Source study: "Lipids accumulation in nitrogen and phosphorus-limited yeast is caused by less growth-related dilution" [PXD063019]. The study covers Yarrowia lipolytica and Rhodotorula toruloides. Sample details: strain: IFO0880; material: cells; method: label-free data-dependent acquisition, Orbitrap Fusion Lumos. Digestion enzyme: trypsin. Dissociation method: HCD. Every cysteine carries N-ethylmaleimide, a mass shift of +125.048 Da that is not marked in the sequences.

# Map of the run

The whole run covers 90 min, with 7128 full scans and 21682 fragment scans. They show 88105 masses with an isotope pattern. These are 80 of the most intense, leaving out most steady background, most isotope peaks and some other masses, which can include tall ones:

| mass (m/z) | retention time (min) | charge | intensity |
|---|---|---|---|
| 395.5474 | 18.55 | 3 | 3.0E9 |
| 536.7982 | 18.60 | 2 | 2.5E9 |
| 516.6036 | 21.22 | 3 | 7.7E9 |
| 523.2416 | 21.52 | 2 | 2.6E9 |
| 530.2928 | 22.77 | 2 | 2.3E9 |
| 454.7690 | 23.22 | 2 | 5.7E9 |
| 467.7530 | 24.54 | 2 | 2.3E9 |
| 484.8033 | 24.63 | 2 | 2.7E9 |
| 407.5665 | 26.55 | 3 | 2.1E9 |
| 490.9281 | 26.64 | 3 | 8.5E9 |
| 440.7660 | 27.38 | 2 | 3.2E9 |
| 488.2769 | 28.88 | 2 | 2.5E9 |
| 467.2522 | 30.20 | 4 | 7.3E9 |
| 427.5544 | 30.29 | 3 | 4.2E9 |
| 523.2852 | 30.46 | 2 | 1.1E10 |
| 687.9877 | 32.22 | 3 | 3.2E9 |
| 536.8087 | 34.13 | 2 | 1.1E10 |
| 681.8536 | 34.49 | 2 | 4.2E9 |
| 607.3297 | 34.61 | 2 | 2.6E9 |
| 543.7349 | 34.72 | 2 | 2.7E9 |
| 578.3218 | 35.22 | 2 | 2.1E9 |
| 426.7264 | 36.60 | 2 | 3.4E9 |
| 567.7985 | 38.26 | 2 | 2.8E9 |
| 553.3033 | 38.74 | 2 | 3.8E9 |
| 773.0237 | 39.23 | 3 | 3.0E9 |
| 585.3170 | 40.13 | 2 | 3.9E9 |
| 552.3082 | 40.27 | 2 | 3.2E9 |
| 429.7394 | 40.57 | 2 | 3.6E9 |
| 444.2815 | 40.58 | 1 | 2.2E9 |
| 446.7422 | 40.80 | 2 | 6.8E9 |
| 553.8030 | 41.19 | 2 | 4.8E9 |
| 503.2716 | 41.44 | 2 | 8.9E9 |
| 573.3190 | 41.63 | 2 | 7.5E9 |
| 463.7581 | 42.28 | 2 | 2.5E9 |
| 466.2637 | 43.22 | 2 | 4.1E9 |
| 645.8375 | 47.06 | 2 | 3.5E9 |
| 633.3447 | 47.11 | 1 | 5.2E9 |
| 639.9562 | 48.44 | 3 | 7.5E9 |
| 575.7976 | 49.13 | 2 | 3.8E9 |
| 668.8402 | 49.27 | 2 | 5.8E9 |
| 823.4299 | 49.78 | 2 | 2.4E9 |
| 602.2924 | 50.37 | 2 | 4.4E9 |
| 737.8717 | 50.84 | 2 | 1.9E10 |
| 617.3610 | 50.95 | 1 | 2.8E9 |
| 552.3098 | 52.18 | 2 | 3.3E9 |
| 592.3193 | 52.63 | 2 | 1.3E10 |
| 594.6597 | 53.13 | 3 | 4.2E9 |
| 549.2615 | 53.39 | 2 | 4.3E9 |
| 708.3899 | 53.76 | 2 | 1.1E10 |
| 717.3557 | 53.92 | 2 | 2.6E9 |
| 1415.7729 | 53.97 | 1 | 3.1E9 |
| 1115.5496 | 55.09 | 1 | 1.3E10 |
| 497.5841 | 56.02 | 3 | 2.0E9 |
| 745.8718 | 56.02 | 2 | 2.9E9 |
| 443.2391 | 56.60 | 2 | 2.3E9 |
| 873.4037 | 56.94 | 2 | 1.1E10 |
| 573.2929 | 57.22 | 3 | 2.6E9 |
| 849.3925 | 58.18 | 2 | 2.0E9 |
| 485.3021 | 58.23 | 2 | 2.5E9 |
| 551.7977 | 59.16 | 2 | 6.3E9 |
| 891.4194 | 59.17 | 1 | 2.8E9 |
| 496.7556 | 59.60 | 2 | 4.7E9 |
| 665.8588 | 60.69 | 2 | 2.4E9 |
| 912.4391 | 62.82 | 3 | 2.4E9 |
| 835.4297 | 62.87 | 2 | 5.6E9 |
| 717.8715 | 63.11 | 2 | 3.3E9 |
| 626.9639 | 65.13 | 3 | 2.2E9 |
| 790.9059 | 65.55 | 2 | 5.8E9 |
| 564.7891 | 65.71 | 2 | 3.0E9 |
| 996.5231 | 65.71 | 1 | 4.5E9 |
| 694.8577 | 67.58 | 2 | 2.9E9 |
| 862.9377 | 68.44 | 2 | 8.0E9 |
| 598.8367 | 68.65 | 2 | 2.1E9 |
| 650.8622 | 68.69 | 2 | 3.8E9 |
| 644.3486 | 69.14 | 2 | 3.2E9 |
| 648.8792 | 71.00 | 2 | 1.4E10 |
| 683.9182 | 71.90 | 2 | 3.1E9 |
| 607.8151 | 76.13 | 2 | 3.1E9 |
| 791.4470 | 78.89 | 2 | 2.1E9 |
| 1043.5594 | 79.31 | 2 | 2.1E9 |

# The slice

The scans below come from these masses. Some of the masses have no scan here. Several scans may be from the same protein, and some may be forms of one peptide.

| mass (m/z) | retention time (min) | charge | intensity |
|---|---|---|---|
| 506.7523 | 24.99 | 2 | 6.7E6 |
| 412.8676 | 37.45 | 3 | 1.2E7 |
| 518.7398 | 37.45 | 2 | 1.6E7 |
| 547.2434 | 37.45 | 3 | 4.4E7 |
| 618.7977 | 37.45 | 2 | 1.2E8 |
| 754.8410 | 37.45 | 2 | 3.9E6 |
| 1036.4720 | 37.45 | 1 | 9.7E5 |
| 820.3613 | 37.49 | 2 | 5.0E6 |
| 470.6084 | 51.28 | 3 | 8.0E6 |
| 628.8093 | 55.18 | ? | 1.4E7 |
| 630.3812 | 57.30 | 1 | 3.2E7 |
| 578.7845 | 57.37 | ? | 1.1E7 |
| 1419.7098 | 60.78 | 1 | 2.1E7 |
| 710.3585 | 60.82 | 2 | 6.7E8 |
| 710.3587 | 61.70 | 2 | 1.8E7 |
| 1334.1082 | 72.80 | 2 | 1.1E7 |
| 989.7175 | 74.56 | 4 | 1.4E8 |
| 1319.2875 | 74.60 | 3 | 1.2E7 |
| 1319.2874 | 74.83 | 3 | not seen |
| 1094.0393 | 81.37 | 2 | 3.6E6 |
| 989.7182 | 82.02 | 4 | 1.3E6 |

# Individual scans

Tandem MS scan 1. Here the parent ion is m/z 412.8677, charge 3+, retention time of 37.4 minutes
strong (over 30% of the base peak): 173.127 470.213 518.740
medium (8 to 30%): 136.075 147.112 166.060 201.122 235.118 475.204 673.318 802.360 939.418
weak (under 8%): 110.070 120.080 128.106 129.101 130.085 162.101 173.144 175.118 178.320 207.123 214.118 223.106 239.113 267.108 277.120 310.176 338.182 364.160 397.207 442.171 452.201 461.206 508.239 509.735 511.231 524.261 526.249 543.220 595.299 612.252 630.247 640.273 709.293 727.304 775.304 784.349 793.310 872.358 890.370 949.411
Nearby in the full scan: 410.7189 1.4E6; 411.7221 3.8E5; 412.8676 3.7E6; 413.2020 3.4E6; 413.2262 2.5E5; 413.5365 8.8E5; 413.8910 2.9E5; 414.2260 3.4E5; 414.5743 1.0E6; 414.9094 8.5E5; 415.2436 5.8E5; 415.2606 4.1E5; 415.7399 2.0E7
Possible identities:
#1 SLPHEFESYK: 99%
From: Ammonium-dependent carbamoyl phosphate synthetase (AAT19DRAFT_16681, A0A2T0A411)
Fragment ions:
- y1, 147.112
- y2, 310.176
- y3, 397.207
- y4, 526.249
- y5, 673.318
- y6, 802.360
- y7, 939.418
- y7++, 470.213
- y8++, 518.740
- b2, 201.122
- y1-H2O, 129.101
- y1-NH3, 130.085
- y4-H2O, 508.239
- y6-H2O, 784.349
- y7-H2O++, 461.206
- y8-H2O++, 509.735
- a2, 173.127
- internal PH-CO, 207.123
- internal PH, 235.118
- internal HE-CO, 239.113
- internal HE, 267.108
- internal EF, 277.120
- internal PHE, 364.160
- internal PHEF, 511.231
- internal HEFE, 543.220
- internal PHEFE, 640.273
- internal PHEFES, 727.304
- immonium H, 110.070
- immonium F, 120.080
- immonium Y, 136.075

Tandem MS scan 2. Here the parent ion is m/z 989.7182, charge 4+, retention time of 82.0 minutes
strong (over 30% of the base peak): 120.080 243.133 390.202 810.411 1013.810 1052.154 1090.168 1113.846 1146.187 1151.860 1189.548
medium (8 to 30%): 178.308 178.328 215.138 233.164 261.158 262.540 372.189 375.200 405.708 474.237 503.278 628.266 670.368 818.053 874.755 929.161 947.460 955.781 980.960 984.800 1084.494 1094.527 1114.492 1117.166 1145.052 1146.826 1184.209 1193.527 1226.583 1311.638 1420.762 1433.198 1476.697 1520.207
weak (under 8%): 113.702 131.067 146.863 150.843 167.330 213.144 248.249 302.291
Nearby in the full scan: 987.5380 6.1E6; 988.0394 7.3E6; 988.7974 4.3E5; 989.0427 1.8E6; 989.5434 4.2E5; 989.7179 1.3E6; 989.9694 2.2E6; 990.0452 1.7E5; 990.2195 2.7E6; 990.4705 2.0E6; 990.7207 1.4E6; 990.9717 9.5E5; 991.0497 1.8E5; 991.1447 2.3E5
Possible identities:
#1 ELFINANDSSNEGIYSTERPYFSVQFHPESAPGPR: 90%
From: Ammonium-dependent carbamoyl phosphate synthetase (AAT19DRAFT_16681, A0A2T0A411)
Fragment ions:
- y8, 810.411
- y8++, 405.708
- y9, 947.460
- y9++, 474.237
- y10, 1094.527
- y20++, 1145.052
- y21++, 1226.583
- y21+++, 818.053
- y23++, 1311.638
- y23+++, 874.755
- y25+++, 955.781
- y26++, 1476.697
- y26+++, 984.800
- y27++, 1520.207
- y27+++, 1013.810
- y28+++, 1052.154
- y29+++, 1090.168
- y30+++, 1113.846
- y31+++, 1151.860
- y32+++, 1189.548
- b2, 243.133
- b3, 390.202
- b3-H2O, 372.189
- a2, 215.138
- internal LF-CO, 233.164
- internal LF, 261.158
- internal FIN, 375.200
- immonium F, 120.080

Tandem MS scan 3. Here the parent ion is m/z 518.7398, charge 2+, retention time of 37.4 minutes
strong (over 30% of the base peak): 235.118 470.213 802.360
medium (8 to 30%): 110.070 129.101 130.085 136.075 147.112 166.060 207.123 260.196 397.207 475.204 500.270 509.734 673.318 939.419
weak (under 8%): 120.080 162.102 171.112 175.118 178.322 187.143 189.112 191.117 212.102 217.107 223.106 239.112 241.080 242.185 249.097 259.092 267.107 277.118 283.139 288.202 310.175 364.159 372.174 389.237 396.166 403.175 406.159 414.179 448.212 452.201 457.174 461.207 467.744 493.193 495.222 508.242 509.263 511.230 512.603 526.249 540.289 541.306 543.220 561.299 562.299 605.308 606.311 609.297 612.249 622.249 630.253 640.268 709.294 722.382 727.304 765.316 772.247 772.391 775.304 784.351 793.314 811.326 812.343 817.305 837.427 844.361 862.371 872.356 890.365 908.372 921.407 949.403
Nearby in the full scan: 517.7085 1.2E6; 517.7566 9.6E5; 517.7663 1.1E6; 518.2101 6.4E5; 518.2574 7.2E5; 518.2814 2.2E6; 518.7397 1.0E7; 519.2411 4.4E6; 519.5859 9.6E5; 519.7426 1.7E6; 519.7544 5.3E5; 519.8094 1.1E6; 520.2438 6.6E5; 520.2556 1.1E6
Against scan 1, this peptide measures about 200.12 Da lighter. The two peak together, so the shorter may have broken off the longer in the ion source. Recurring here: scan 1's y1, y2, y3, y4, y5, y6, y7 and y7++.
Possible identities:
#1 PHEFESYK: 99%
From: Ammonium-dependent carbamoyl phosphate synthetase (AAT19DRAFT_16681, A0A2T0A411)
Fragment ions:
- y1, 147.112
- y2, 310.175
- y3, 397.207
- y4, 526.249
- y5, 673.318
- y6, 802.360
- y7, 939.419
- y7++, 470.213
- b2, 235.118
- b3, 364.159
- b4, 511.230
- b5, 640.268
- b6, 727.304
- b7, 890.365
- y1-H2O, 129.101
- y1-NH3, 130.085
- y4-H2O, 508.242
- y6-H2O, 784.351
- y7-H2O, 921.407
- y7-H2O++, 461.207
- b2-H2O, 217.107
- b6-H2O, 709.294
- b7-H2O, 872.356
- a2, 207.123
- a7, 862.371
- p-H2O++, 509.734
- internal HE-CO, 239.112
- internal HE-H2O, 249.097
- internal HE, 267.107
- internal EF, 277.118
- internal HEF-H2O, 396.166
- internal EFE, 406.159
- internal HEF, 414.179
- internal EFES, 493.193
- internal HEFE, 543.220
- immonium H, 110.070
- immonium F, 120.080
- immonium Y, 136.075

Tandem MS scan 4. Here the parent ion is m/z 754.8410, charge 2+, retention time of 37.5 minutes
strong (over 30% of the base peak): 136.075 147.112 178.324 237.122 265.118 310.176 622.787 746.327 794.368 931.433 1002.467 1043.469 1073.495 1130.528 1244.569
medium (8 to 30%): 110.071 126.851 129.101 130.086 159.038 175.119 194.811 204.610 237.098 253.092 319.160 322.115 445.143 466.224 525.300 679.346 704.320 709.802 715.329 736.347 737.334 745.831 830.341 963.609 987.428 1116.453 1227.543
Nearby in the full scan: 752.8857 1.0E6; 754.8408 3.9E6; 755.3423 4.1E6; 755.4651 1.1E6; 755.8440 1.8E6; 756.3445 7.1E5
Possible identities:
#1 TYNGAAHDVNFGDK: 99%
From: Ammonium-dependent carbamoyl phosphate synthetase (AAT19DRAFT_16681, A0A2T0A411)
Fragment ions:
- y1, 147.112
- y3, 319.160
- y4, 466.224
- y6, 679.346
- y7, 794.368
- y8, 931.433
- y9, 1002.467
- y10, 1073.495
- y11, 1130.528
- y12, 1244.569
- y12++, 622.787
- y13++, 704.320
- b2, 265.118
- b7, 715.329
- b8, 830.341
- b10, 1043.469
- y1-H2O, 129.101
- y1-NH3, 130.086
- y12-NH3, 1227.543
- a2, 237.122
- p-H2O++, 745.831
- p-NH3++, 746.327
- internal HD, 253.092
- immonium H, 110.071
- immonium Y, 136.075

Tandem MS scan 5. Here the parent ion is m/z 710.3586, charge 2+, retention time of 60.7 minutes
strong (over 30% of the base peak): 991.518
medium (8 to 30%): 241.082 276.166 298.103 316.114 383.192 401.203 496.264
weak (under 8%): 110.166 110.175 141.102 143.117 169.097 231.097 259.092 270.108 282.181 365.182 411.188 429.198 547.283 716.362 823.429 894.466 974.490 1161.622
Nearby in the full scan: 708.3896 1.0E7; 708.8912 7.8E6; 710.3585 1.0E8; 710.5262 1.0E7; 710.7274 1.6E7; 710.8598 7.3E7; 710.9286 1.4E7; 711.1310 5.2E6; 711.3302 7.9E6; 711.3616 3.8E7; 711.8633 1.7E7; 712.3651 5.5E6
Possible identities:
#1 EEGIPAIYGVDTR: 99%
From: Ammonium-dependent carbamoyl phosphate synthetase (AAT19DRAFT_16681, A0A2T0A411)
Fragment ions:
- y2, 276.166
- y5, 547.283
- y7, 823.429
- y8, 894.466
- y9, 991.518
- y9++, 496.264
- y11, 1161.622
- b2, 259.092
- b3, 316.114
- b4, 429.198
- y9-NH3, 974.490
- b2-H2O, 241.082
- b3-H2O, 298.103
- b4-H2O, 411.188
- a2, 231.097
- a4, 401.203
- internal PA-CO, 141.102
- internal PA, 169.097
- internal IPA, 282.181

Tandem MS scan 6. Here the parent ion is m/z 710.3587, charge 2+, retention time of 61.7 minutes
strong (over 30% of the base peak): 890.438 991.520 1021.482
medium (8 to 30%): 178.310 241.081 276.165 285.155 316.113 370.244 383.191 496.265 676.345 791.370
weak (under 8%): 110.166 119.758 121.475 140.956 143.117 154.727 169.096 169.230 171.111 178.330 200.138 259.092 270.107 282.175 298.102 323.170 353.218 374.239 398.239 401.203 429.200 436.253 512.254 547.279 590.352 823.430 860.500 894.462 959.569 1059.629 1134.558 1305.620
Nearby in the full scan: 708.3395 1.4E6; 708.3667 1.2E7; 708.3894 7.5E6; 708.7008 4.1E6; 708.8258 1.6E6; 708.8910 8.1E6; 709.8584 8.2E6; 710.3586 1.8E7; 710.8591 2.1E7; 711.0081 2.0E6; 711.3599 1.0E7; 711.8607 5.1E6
The same precursor as scan 5. Recurring here: that scan's b3, b4, y2, y5, y7, y8, y9 and y9++.
Possible identities:
#1 EEGIPAIYGVDTR: 99%
From: Ammonium-dependent carbamoyl phosphate synthetase (AAT19DRAFT_16681, A0A2T0A411)
Fragment ions:
- y2, 276.165
- y5, 547.279
- y7, 823.430
- y8, 894.462
- y9, 991.520
- y9++, 496.265
- b2, 259.092
- b3, 316.113
- b4, 429.200
- b2-H2O, 241.081
- b3-H2O, 298.102
- a4, 401.203

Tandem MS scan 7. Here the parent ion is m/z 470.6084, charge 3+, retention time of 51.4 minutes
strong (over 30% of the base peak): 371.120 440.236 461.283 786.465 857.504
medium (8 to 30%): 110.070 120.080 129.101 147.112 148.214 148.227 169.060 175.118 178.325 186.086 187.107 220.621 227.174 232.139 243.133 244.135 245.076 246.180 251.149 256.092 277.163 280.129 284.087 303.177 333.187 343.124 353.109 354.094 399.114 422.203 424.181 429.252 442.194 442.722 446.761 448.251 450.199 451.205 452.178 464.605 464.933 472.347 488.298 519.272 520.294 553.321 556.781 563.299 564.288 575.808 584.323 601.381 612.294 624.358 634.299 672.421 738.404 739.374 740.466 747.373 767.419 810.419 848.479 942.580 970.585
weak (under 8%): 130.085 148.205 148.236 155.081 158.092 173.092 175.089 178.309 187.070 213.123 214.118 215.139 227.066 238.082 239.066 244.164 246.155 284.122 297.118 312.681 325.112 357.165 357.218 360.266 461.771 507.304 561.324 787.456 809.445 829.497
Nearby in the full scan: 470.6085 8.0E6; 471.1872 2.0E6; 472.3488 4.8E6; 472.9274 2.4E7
Possible identities:
#1 RLFAIANALHAGR: 99%
From: Ammonium-dependent carbamoyl phosphate synthetase (AAT19DRAFT_16681, A0A2T0A411)
Fragment ions:
- y1, 175.118
- y2, 232.139
- y3, 303.177
- y4, 440.236
- y4++, 220.621
- y5, 553.321
- y5++, 277.163
- y6, 624.358
- y6++, 312.681
- y7, 738.404
- y8, 809.445
- y9++, 461.771
- b4, 488.298
- b5, 601.381
- b6, 672.421
- b7, 786.465
- b8, 857.504
- b8++, 429.252
- b9, 970.585
- y1-NH3, 158.092
- p-H2O+++, 464.605
- p-NH3+++, 464.933
- immonium H, 110.070
- immonium F, 120.080

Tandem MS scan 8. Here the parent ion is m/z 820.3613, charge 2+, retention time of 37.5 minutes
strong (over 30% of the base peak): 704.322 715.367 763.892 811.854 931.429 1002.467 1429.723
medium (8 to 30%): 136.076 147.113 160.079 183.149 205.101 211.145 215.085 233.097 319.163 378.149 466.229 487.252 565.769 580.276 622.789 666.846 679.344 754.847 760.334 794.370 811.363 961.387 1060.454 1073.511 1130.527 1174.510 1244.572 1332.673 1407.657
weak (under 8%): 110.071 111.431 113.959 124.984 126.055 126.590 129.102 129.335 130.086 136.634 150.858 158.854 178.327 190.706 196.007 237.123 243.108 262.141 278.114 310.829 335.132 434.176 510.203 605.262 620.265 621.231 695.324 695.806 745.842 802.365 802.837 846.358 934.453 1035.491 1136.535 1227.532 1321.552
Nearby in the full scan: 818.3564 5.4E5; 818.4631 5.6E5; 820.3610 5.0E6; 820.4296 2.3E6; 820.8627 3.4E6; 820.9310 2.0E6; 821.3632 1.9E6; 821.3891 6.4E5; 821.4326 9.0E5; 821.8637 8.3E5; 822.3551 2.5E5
Against scan 4, this peptide measures about 131.04 Da heavier. Shared peaks include that scan's y7, y8, y9, y10, y11, y12, y12++ and y13++. Shifted by that mass: that scan's b7 to 846.358 (b8 here), b8 to 961.387 (b9 here), b10 to 1174.510 (b11 here).
Possible identities:
#1 MTYNGAAHDVNFGDK: 99%
From: Ammonium-dependent carbamoyl phosphate synthetase (AAT19DRAFT_16681, A0A2T0A411)
Fragment ions:
- y1, 147.113
- y2, 262.141
- y3, 319.163
- y4, 466.229
- y5, 580.276
- y6, 679.344
- y7, 794.370
- y8, 931.429
- y9, 1002.467
- y10, 1073.511
- y11, 1130.527
- y11++, 565.769
- y12, 1244.572
- y12++, 622.789
- y13++, 704.322
- y14++, 754.847
- b2, 233.097
- b4, 510.203
- b8, 846.358
- b9, 961.387
- b10, 1060.454
- b11, 1174.510
- y1-H2O, 129.102
- y1-NH3, 130.086
- y12-NH3, 1227.532
- y13-H2O++, 695.324
- y13-NH3++, 695.806
- y14-H2O++, 745.842
- b2-H2O, 215.085
- b3-H2O, 378.149
- b6-NH3, 621.231
- a2, 205.101
- p-H2O++, 811.363
- p-NH3++, 811.854
- internal NGA, 243.108
- internal YN, 278.114
- immonium H, 110.071
- immonium Y, 136.076

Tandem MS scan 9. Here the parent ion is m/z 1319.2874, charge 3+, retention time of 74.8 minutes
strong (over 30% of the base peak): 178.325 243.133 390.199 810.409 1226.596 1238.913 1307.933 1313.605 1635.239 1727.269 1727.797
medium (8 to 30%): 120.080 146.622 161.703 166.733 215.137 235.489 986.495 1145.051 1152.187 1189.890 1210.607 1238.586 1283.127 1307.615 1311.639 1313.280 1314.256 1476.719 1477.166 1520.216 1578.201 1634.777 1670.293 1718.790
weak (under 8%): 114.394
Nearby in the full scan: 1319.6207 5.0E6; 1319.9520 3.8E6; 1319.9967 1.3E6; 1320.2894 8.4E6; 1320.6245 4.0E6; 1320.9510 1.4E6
Same neutral mass as scan 2, at another charge, but 7 min earlier. Recurring here: scan 2's b2, b3, y8, y20++, y21++, y23++, y26++ and y27++.
Possible identities:
#1 ELFINANDSSNEGIYSTERPYFSVQFHPESAPGPR: 90%
From: Ammonium-dependent carbamoyl phosphate synthetase (AAT19DRAFT_16681, A0A2T0A411)
Fragment ions:
- y8, 810.409
- y17++, 986.495
- y20++, 1145.051
- y21++, 1226.596
- y22++, 1283.127
- y23++, 1311.639
- y26++, 1476.719
- y27++, 1520.216
- y29++, 1634.777
- y30++, 1670.293
- y31++, 1727.269
- y33+++, 1238.586
- b2, 243.133
- b3, 390.199
- y31-NH3++, 1718.790
- a2, 215.137
- p-H2O+++, 1313.280
- p-NH3+++, 1313.605
- immonium F, 120.080
- y33+++ isotope, 1238.913

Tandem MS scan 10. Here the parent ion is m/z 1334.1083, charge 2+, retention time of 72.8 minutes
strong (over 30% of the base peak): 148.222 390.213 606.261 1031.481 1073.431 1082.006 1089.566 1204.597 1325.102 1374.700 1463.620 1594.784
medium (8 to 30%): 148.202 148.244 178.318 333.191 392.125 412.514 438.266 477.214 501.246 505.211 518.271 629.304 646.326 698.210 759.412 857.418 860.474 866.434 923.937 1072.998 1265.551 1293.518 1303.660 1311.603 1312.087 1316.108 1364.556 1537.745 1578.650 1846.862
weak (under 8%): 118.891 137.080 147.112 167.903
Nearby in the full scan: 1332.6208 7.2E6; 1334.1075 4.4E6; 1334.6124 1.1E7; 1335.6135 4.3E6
Possible identities:
#1 CYITSQN(deam)HGYAVDTQTLQQGWK: 95%
From: Ammonium-dependent carbamoyl phosphate synthetase (AAT19DRAFT_16681, A0A2T0A411)
Fragment ions:
- y1, 147.112
- y2, 333.191
- y3, 390.213
- y4, 518.271
- y5, 646.326
- y6, 759.412
- y9, 1089.566
- y10, 1204.597
- y11, 1303.660
- y12, 1374.700
- y13, 1537.745
- y14, 1594.784
- y16, 1846.862
- y16++, 923.937
- y18++, 1031.481
- y19++, 1082.006
- b2, 392.125
- b3, 505.211
- b4, 606.261
- b8, 1073.431
- b10, 1293.518
- b11, 1364.556
- b12, 1463.620
- b13, 1578.650
- y4-NH3, 501.246
- y5-NH3, 629.304
- y15-H2O++, 857.418
- y19-H2O++, 1072.998
- a3, 477.214
- p-H2O++, 1325.102

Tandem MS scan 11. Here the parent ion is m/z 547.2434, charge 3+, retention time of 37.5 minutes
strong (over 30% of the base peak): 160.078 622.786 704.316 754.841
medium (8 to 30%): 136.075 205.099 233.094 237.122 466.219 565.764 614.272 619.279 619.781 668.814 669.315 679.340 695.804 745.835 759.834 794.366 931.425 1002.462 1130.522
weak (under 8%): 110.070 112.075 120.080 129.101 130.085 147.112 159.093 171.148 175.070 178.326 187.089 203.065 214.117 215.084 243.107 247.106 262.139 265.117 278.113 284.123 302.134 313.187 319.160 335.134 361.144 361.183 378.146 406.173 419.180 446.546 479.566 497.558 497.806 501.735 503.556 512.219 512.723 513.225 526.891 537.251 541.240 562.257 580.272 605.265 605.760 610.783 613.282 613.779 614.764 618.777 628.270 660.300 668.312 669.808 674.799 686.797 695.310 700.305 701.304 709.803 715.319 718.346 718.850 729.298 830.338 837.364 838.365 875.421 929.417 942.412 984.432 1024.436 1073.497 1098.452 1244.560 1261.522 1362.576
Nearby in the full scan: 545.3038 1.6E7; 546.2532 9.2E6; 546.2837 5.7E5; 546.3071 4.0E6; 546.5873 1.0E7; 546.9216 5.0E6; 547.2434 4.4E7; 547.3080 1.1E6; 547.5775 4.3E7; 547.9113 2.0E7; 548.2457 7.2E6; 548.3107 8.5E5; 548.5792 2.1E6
Same neutral mass as scan 8, in a different charge state and at about the same time. The peaks in common include scan 8's y9, y10, y11, y11++, y12, y12++, y13++ and y14++.
Possible identities:
#1 MTYNGAAHDVNFGDK: 99%
From: Ammonium-dependent carbamoyl phosphate synthetase (AAT19DRAFT_16681, A0A2T0A411)
Fragment ions:
- y1, 147.112
- y2, 262.139
- y3, 319.160
- y5, 580.272
- y6, 679.340
- y7, 794.366
- y8, 931.425
- y8++, 466.219
- y9, 1002.462
- y9++, 501.735
- y10, 1073.497
- y10++, 537.251
- y11, 1130.522
- y11++, 565.764
- y12, 1244.560
- y12++, 622.786
- y13++, 704.316
- y14++, 754.841
- b2, 233.094
- y1-H2O, 129.101
- y1-NH3, 130.085
- y3-NH3, 302.134
- y5-H2O, 562.257
- y12-H2O++, 613.779
- y12-NH3++, 614.272
- y13-H2O++, 695.310
- y13-NH3++, 695.804
- y14-H2O++, 745.835
- b2-H2O, 215.084
- b3-H2O, 378.146
- a2, 205.099
- p-H2O+++, 541.240
- internal VN, 214.117
- internal TY-CO, 237.122
- internal NGA, 243.107
- internal TY-H2O, 247.106
- internal TY, 265.117
- internal YN, 278.113
- internal YNG, 335.134
- internal YNGA, 406.173
- immonium H, 110.070
- immonium F, 120.080
- immonium Y, 136.075

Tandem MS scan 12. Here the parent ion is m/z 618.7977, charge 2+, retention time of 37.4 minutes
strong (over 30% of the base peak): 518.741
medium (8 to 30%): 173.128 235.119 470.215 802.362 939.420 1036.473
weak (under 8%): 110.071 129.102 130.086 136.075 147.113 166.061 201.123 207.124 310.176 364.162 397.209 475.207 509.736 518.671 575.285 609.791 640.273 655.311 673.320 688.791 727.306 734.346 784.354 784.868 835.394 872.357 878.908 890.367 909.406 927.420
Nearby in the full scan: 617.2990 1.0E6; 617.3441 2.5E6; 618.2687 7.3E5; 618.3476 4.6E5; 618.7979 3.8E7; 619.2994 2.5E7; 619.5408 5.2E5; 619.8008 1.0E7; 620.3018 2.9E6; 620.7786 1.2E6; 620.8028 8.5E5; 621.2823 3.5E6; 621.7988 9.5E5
Same neutral mass as scan 1, at another charge and at about the same time. Recurring here: scan 1's y1, y2, y3, y5, y6, y7, y7++ and y8++.
Possible identities:
#1 SLPHEFESYK: 99%
From: Ammonium-dependent carbamoyl phosphate synthetase (AAT19DRAFT_16681, A0A2T0A411)
Fragment ions:
- y1, 147.113
- y2, 310.176
- y3, 397.209
- y5, 673.320
- y6, 802.362
- y7, 939.420
- y7++, 470.215
- y8, 1036.473
- y8++, 518.741
- y9++, 575.285
- b2, 201.123
- b8, 927.420
- y1-H2O, 129.102
- y1-NH3, 130.086
- y5-H2O, 655.311
- y6-H2O, 784.354
- y8-H2O++, 509.736
- b8-H2O, 909.406
- a2, 173.128
- p-H2O++, 609.791
- internal PH-CO, 207.124
- internal PH, 235.119
- internal PHE, 364.162
- internal PHEFE, 640.273
- internal PHEFES, 727.306
- immonium H, 110.071
- immonium Y, 136.075

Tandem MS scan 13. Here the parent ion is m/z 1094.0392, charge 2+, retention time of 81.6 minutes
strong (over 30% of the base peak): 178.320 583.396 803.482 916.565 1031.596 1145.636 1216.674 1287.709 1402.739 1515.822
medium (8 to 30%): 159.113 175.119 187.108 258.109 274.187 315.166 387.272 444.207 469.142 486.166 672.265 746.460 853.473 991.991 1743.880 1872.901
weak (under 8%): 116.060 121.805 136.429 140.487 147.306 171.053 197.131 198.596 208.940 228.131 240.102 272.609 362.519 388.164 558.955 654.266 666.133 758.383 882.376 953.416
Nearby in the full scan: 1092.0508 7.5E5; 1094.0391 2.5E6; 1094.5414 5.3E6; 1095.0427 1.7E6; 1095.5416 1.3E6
Possible identities:
#1 SVQECIDAANDIGYPVIVR: 99%
From: Ammonium-dependent carbamoyl phosphate synthetase (AAT19DRAFT_16681, A0A2T0A411)
Fragment ions:
- y1, 175.119
- y2, 274.187
- y3, 387.272
- y5, 583.396
- y6, 746.460
- y7, 803.482
- y8, 916.565
- y9, 1031.596
- y10, 1145.636
- y11, 1216.674
- y12, 1287.709
- y13, 1402.739
- y14, 1515.822
- y15, 1743.880
- y16, 1872.901
- b2, 187.108
- b3, 315.166
- b4, 444.207
- b5, 672.265
- y17-H2O++, 991.991
- b5-H2O, 654.266
- b7-H2O, 882.376
- b8-H2O, 953.416
- a2, 159.113
- internal PV, 197.131
- internal QE, 258.109
- internal QEC, 486.166

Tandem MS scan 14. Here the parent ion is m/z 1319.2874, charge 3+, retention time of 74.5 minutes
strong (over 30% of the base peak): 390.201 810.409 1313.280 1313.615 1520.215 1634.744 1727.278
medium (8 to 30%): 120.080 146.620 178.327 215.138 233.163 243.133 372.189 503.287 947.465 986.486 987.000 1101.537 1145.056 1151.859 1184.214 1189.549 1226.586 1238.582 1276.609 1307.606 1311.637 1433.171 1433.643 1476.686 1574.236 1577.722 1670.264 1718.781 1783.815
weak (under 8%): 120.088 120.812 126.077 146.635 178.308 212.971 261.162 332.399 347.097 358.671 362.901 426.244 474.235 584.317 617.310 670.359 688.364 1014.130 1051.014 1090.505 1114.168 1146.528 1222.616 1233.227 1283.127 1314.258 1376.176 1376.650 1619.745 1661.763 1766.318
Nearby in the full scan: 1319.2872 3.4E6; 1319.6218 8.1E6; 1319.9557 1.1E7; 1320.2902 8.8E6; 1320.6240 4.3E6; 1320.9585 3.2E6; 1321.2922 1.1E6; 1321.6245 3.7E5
The same precursor as scan 9 and at about the same time. Shared peaks include scan 9's y21++, y22++, y23++, y27++, y29++, y30++, y31++ and y33+++.
Possible identities:
#1 ELFINANDSSNEGIYSTERPYFSVQFHPESAPGPR: 99%
From: Ammonium-dependent carbamoyl phosphate synthetase (AAT19DRAFT_16681, A0A2T0A411)
Fragment ions:
- y4, 426.244
- y6, 584.317
- y8, 810.409
- y9, 947.465
- y9++, 474.235
- y17++, 986.486
- y18++, 1051.014
- y19++, 1101.537
- y20++, 1145.056
- y21++, 1226.586
- y22++, 1283.127
- y23++, 1311.637
- y24++, 1376.176
- y25++, 1433.171
- y26++, 1476.686
- y27++, 1520.215
- y28++, 1577.722
- y29++, 1634.744
- y30++, 1670.264
- y31++, 1727.278
- y32++, 1783.815
- y32+++, 1189.549
- y33+++, 1238.582
- b2, 243.133
- b3, 390.201
- b4, 503.287
- b6, 688.364
- y30-NH3++, 1661.763
- y31-NH3++, 1718.781
- b3-H2O, 372.189
- b6-H2O, 670.359
- a2, 215.138
- p-H2O+++, 1313.280
- p-NH3+++, 1313.615
- immonium F, 120.080

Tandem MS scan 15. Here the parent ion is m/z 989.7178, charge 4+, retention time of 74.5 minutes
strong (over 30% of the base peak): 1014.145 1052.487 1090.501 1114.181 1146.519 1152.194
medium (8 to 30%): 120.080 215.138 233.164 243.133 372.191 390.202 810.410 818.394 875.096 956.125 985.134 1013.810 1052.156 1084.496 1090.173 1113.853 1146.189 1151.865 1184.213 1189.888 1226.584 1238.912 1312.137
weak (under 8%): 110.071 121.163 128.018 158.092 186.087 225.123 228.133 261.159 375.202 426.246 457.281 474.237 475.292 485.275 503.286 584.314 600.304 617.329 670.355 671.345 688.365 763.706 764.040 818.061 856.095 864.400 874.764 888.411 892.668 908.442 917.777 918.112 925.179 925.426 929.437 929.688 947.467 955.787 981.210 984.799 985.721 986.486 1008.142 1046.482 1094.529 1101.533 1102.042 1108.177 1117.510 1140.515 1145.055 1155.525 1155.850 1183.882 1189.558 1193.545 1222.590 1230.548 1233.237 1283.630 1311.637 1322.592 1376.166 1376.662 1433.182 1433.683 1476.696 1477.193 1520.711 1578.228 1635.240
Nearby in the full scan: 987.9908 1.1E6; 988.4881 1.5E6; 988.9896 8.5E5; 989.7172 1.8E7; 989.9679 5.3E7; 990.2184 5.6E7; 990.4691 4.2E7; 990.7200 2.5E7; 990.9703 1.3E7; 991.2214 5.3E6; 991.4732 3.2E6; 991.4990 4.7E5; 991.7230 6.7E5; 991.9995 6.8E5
Same precursor as scan 2, but 8 min earlier. Recurring here: scan 2's y26++, y26+++, y27+++, y28+++, y29+++, y30+++, y31+++ and y32+++.
Possible identities:
#1 ELFINANDSSNEGIYSTERPYFSVQFHPESAPGPR: 99%
From: Ammonium-dependent carbamoyl phosphate synthetase (AAT19DRAFT_16681, A0A2T0A411)
Fragment ions:
- y4, 426.246
- y6, 584.314
- y8, 810.410
- y9, 947.467
- y9++, 474.237
- y10, 1094.529
- y11, 1222.590
- y16++, 908.442
- y17++, 986.486
- y19++, 1101.533
- y20++, 1145.055
- y20+++, 763.706
- y21++, 1226.584
- y21+++, 818.061
- y23++, 1311.637
- y23+++, 874.764
- y24++, 1376.166
- y24+++, 917.777
- y25++, 1433.182
- y25+++, 955.787
- y26++, 1476.696
- y26+++, 984.799
- y27+++, 1013.810
- y28+++, 1052.156
- y29+++, 1090.173
- y30+++, 1113.853
- y31+++, 1151.865
- y32+++, 1189.558
- b2, 243.133
- b3, 390.202
- b4, 503.286
- b5, 617.329
- b6, 688.365
- y1-NH3, 158.092
- b2-H2O, 225.123
- b3-H2O, 372.191
- b4-H2O, 485.275
- b5-NH3, 600.304
- b6-H2O, 670.355
- b6-NH3, 671.345
- a2, 215.138
- a4, 475.292
- internal FIN, 375.202
- immonium H, 110.071
- immonium F, 120.080
- y20+++ isotope, 764.040
- y21+++ isotope, 818.394
- y23+++ isotope, 875.096
- y24+++ isotope, 918.112
- y25+++ isotope, 956.125
- y26+++ isotope, 985.134
- y27+++ isotope, 1014.145
- y28+++ isotope, 1052.487
- y19++ isotope, 1102.042
- y23++ isotope, 1312.137
- y24++ isotope, 1376.662
- y25++ isotope, 1433.683
- y26++ isotope, 1477.193

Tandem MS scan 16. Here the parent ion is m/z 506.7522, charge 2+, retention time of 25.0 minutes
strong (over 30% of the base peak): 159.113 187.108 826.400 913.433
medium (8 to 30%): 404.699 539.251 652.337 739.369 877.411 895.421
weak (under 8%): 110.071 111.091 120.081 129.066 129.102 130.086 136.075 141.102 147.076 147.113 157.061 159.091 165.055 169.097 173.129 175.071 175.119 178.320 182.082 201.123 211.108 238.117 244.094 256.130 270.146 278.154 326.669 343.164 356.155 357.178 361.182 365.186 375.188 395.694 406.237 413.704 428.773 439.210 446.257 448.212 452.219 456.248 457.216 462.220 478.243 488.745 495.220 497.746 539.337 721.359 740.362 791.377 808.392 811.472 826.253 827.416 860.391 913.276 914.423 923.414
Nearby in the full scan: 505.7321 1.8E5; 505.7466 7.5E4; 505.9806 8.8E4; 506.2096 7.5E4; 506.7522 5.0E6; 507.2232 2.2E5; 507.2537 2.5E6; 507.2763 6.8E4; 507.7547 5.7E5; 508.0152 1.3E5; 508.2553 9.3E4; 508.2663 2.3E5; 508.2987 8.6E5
Possible identities:
#1 VSSSLSSSMK: 99%
From: Ammonium-dependent carbamoyl phosphate synthetase (AAT19DRAFT_16681, A0A2T0A411)
Fragment ions:
- y1, 147.113
- y2, 278.154
- y3, 365.186
- y4, 452.219
- y5, 539.251
- y6, 652.337
- y6++, 326.669
- y7, 739.369
- y8, 826.400
- y8++, 413.704
- y9, 913.433
- y9++, 457.216
- b2, 187.108
- y1-H2O, 129.102
- y1-NH3, 130.086
- y7-H2O, 721.359
- y7-H2O++, 361.182
- y8-H2O, 808.392
- y8-H2O++, 404.699
- y9-H2O, 895.421
- y9-H2O++, 448.212
- b2-H2O, 169.097
- b3-H2O, 256.130
- b4-H2O, 343.164
- b5-H2O, 456.248
- a2, 159.113
- p-H2O++, 497.746
- internal SS-CO, 147.076
- internal SS-H2O, 157.061
- internal SL-CO, 173.129
- internal SS, 175.071
- internal SL, 201.123
- internal SSSL, 375.188

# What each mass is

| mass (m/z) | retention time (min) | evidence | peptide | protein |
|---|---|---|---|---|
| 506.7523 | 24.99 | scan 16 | VSSSLSSSMK | Ammonium-dependent carbamoyl phosphate synthetase (A0A2T0A411) |
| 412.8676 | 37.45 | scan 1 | SLPHEFESYK | Ammonium-dependent carbamoyl phosphate synthetase (A0A2T0A411) |
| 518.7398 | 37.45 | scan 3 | PHEFESYK | Ammonium-dependent carbamoyl phosphate synthetase (A0A2T0A411) |
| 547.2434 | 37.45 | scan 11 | MTYNGAAHDVNFGDK | Ammonium-dependent carbamoyl phosphate synthetase (A0A2T0A411) |
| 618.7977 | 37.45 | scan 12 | SLPHEFESYK | Ammonium-dependent carbamoyl phosphate synthetase (A0A2T0A411) |
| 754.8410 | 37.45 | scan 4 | TYNGAAHDVNFGDK | Ammonium-dependent carbamoyl phosphate synthetase (A0A2T0A411) |
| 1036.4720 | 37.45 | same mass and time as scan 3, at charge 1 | PHEFESYK | Ammonium-dependent carbamoyl phosphate synthetase (A0A2T0A411) |
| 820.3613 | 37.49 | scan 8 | MTYNGAAHDVNFGDK | Ammonium-dependent carbamoyl phosphate synthetase (A0A2T0A411) |
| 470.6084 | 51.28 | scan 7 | RLFAIANALHAGR | Ammonium-dependent carbamoyl phosphate synthetase (A0A2T0A411) |
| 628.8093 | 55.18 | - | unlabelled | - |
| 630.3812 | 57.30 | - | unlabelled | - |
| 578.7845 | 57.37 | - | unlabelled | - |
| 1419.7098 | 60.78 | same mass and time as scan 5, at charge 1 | EEGIPAIYGVDTR | Ammonium-dependent carbamoyl phosphate synthetase (A0A2T0A411) |
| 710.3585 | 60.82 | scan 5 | EEGIPAIYGVDTR | Ammonium-dependent carbamoyl phosphate synthetase (A0A2T0A411) |
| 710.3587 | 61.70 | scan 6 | EEGIPAIYGVDTR | Ammonium-dependent carbamoyl phosphate synthetase (A0A2T0A411) |
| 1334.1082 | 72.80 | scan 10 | CYITSQN(deam)HGYAVDTQTLQQGWK | Ammonium-dependent carbamoyl phosphate synthetase (A0A2T0A411) |
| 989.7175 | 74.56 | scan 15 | ELFINANDSSNEGIYSTERPYFSVQFHPESAPGPR | Ammonium-dependent carbamoyl phosphate synthetase (A0A2T0A411) |
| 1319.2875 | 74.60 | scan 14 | ELFINANDSSNEGIYSTERPYFSVQFHPESAPGPR | Ammonium-dependent carbamoyl phosphate synthetase (A0A2T0A411) |
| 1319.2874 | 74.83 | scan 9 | ELFINANDSSNEGIYSTERPYFSVQFHPESAPGPR | Ammonium-dependent carbamoyl phosphate synthetase (A0A2T0A411) |
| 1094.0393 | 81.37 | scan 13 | SVQECIDAANDIGYPVIVR | Ammonium-dependent carbamoyl phosphate synthetase (A0A2T0A411) |
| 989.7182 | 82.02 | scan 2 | ELFINANDSSNEGIYSTERPYFSVQFHPESAPGPR | Ammonium-dependent carbamoyl phosphate synthetase (A0A2T0A411) |

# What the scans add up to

- Scans 1, 2, 3, 4, 5, 6, 7, 8, 9, 10, 11, 12, 13, 14, 15 and 16: 10 peptides of Ammonium-dependent carbamoyl phosphate synthetase (AAT19DRAFT_16681, A0A2T0A411). These scans cover residues 74-83, 116-128, 320-376, 580-598, 795-804, 855-867 and 965-979 of its 2253 residues.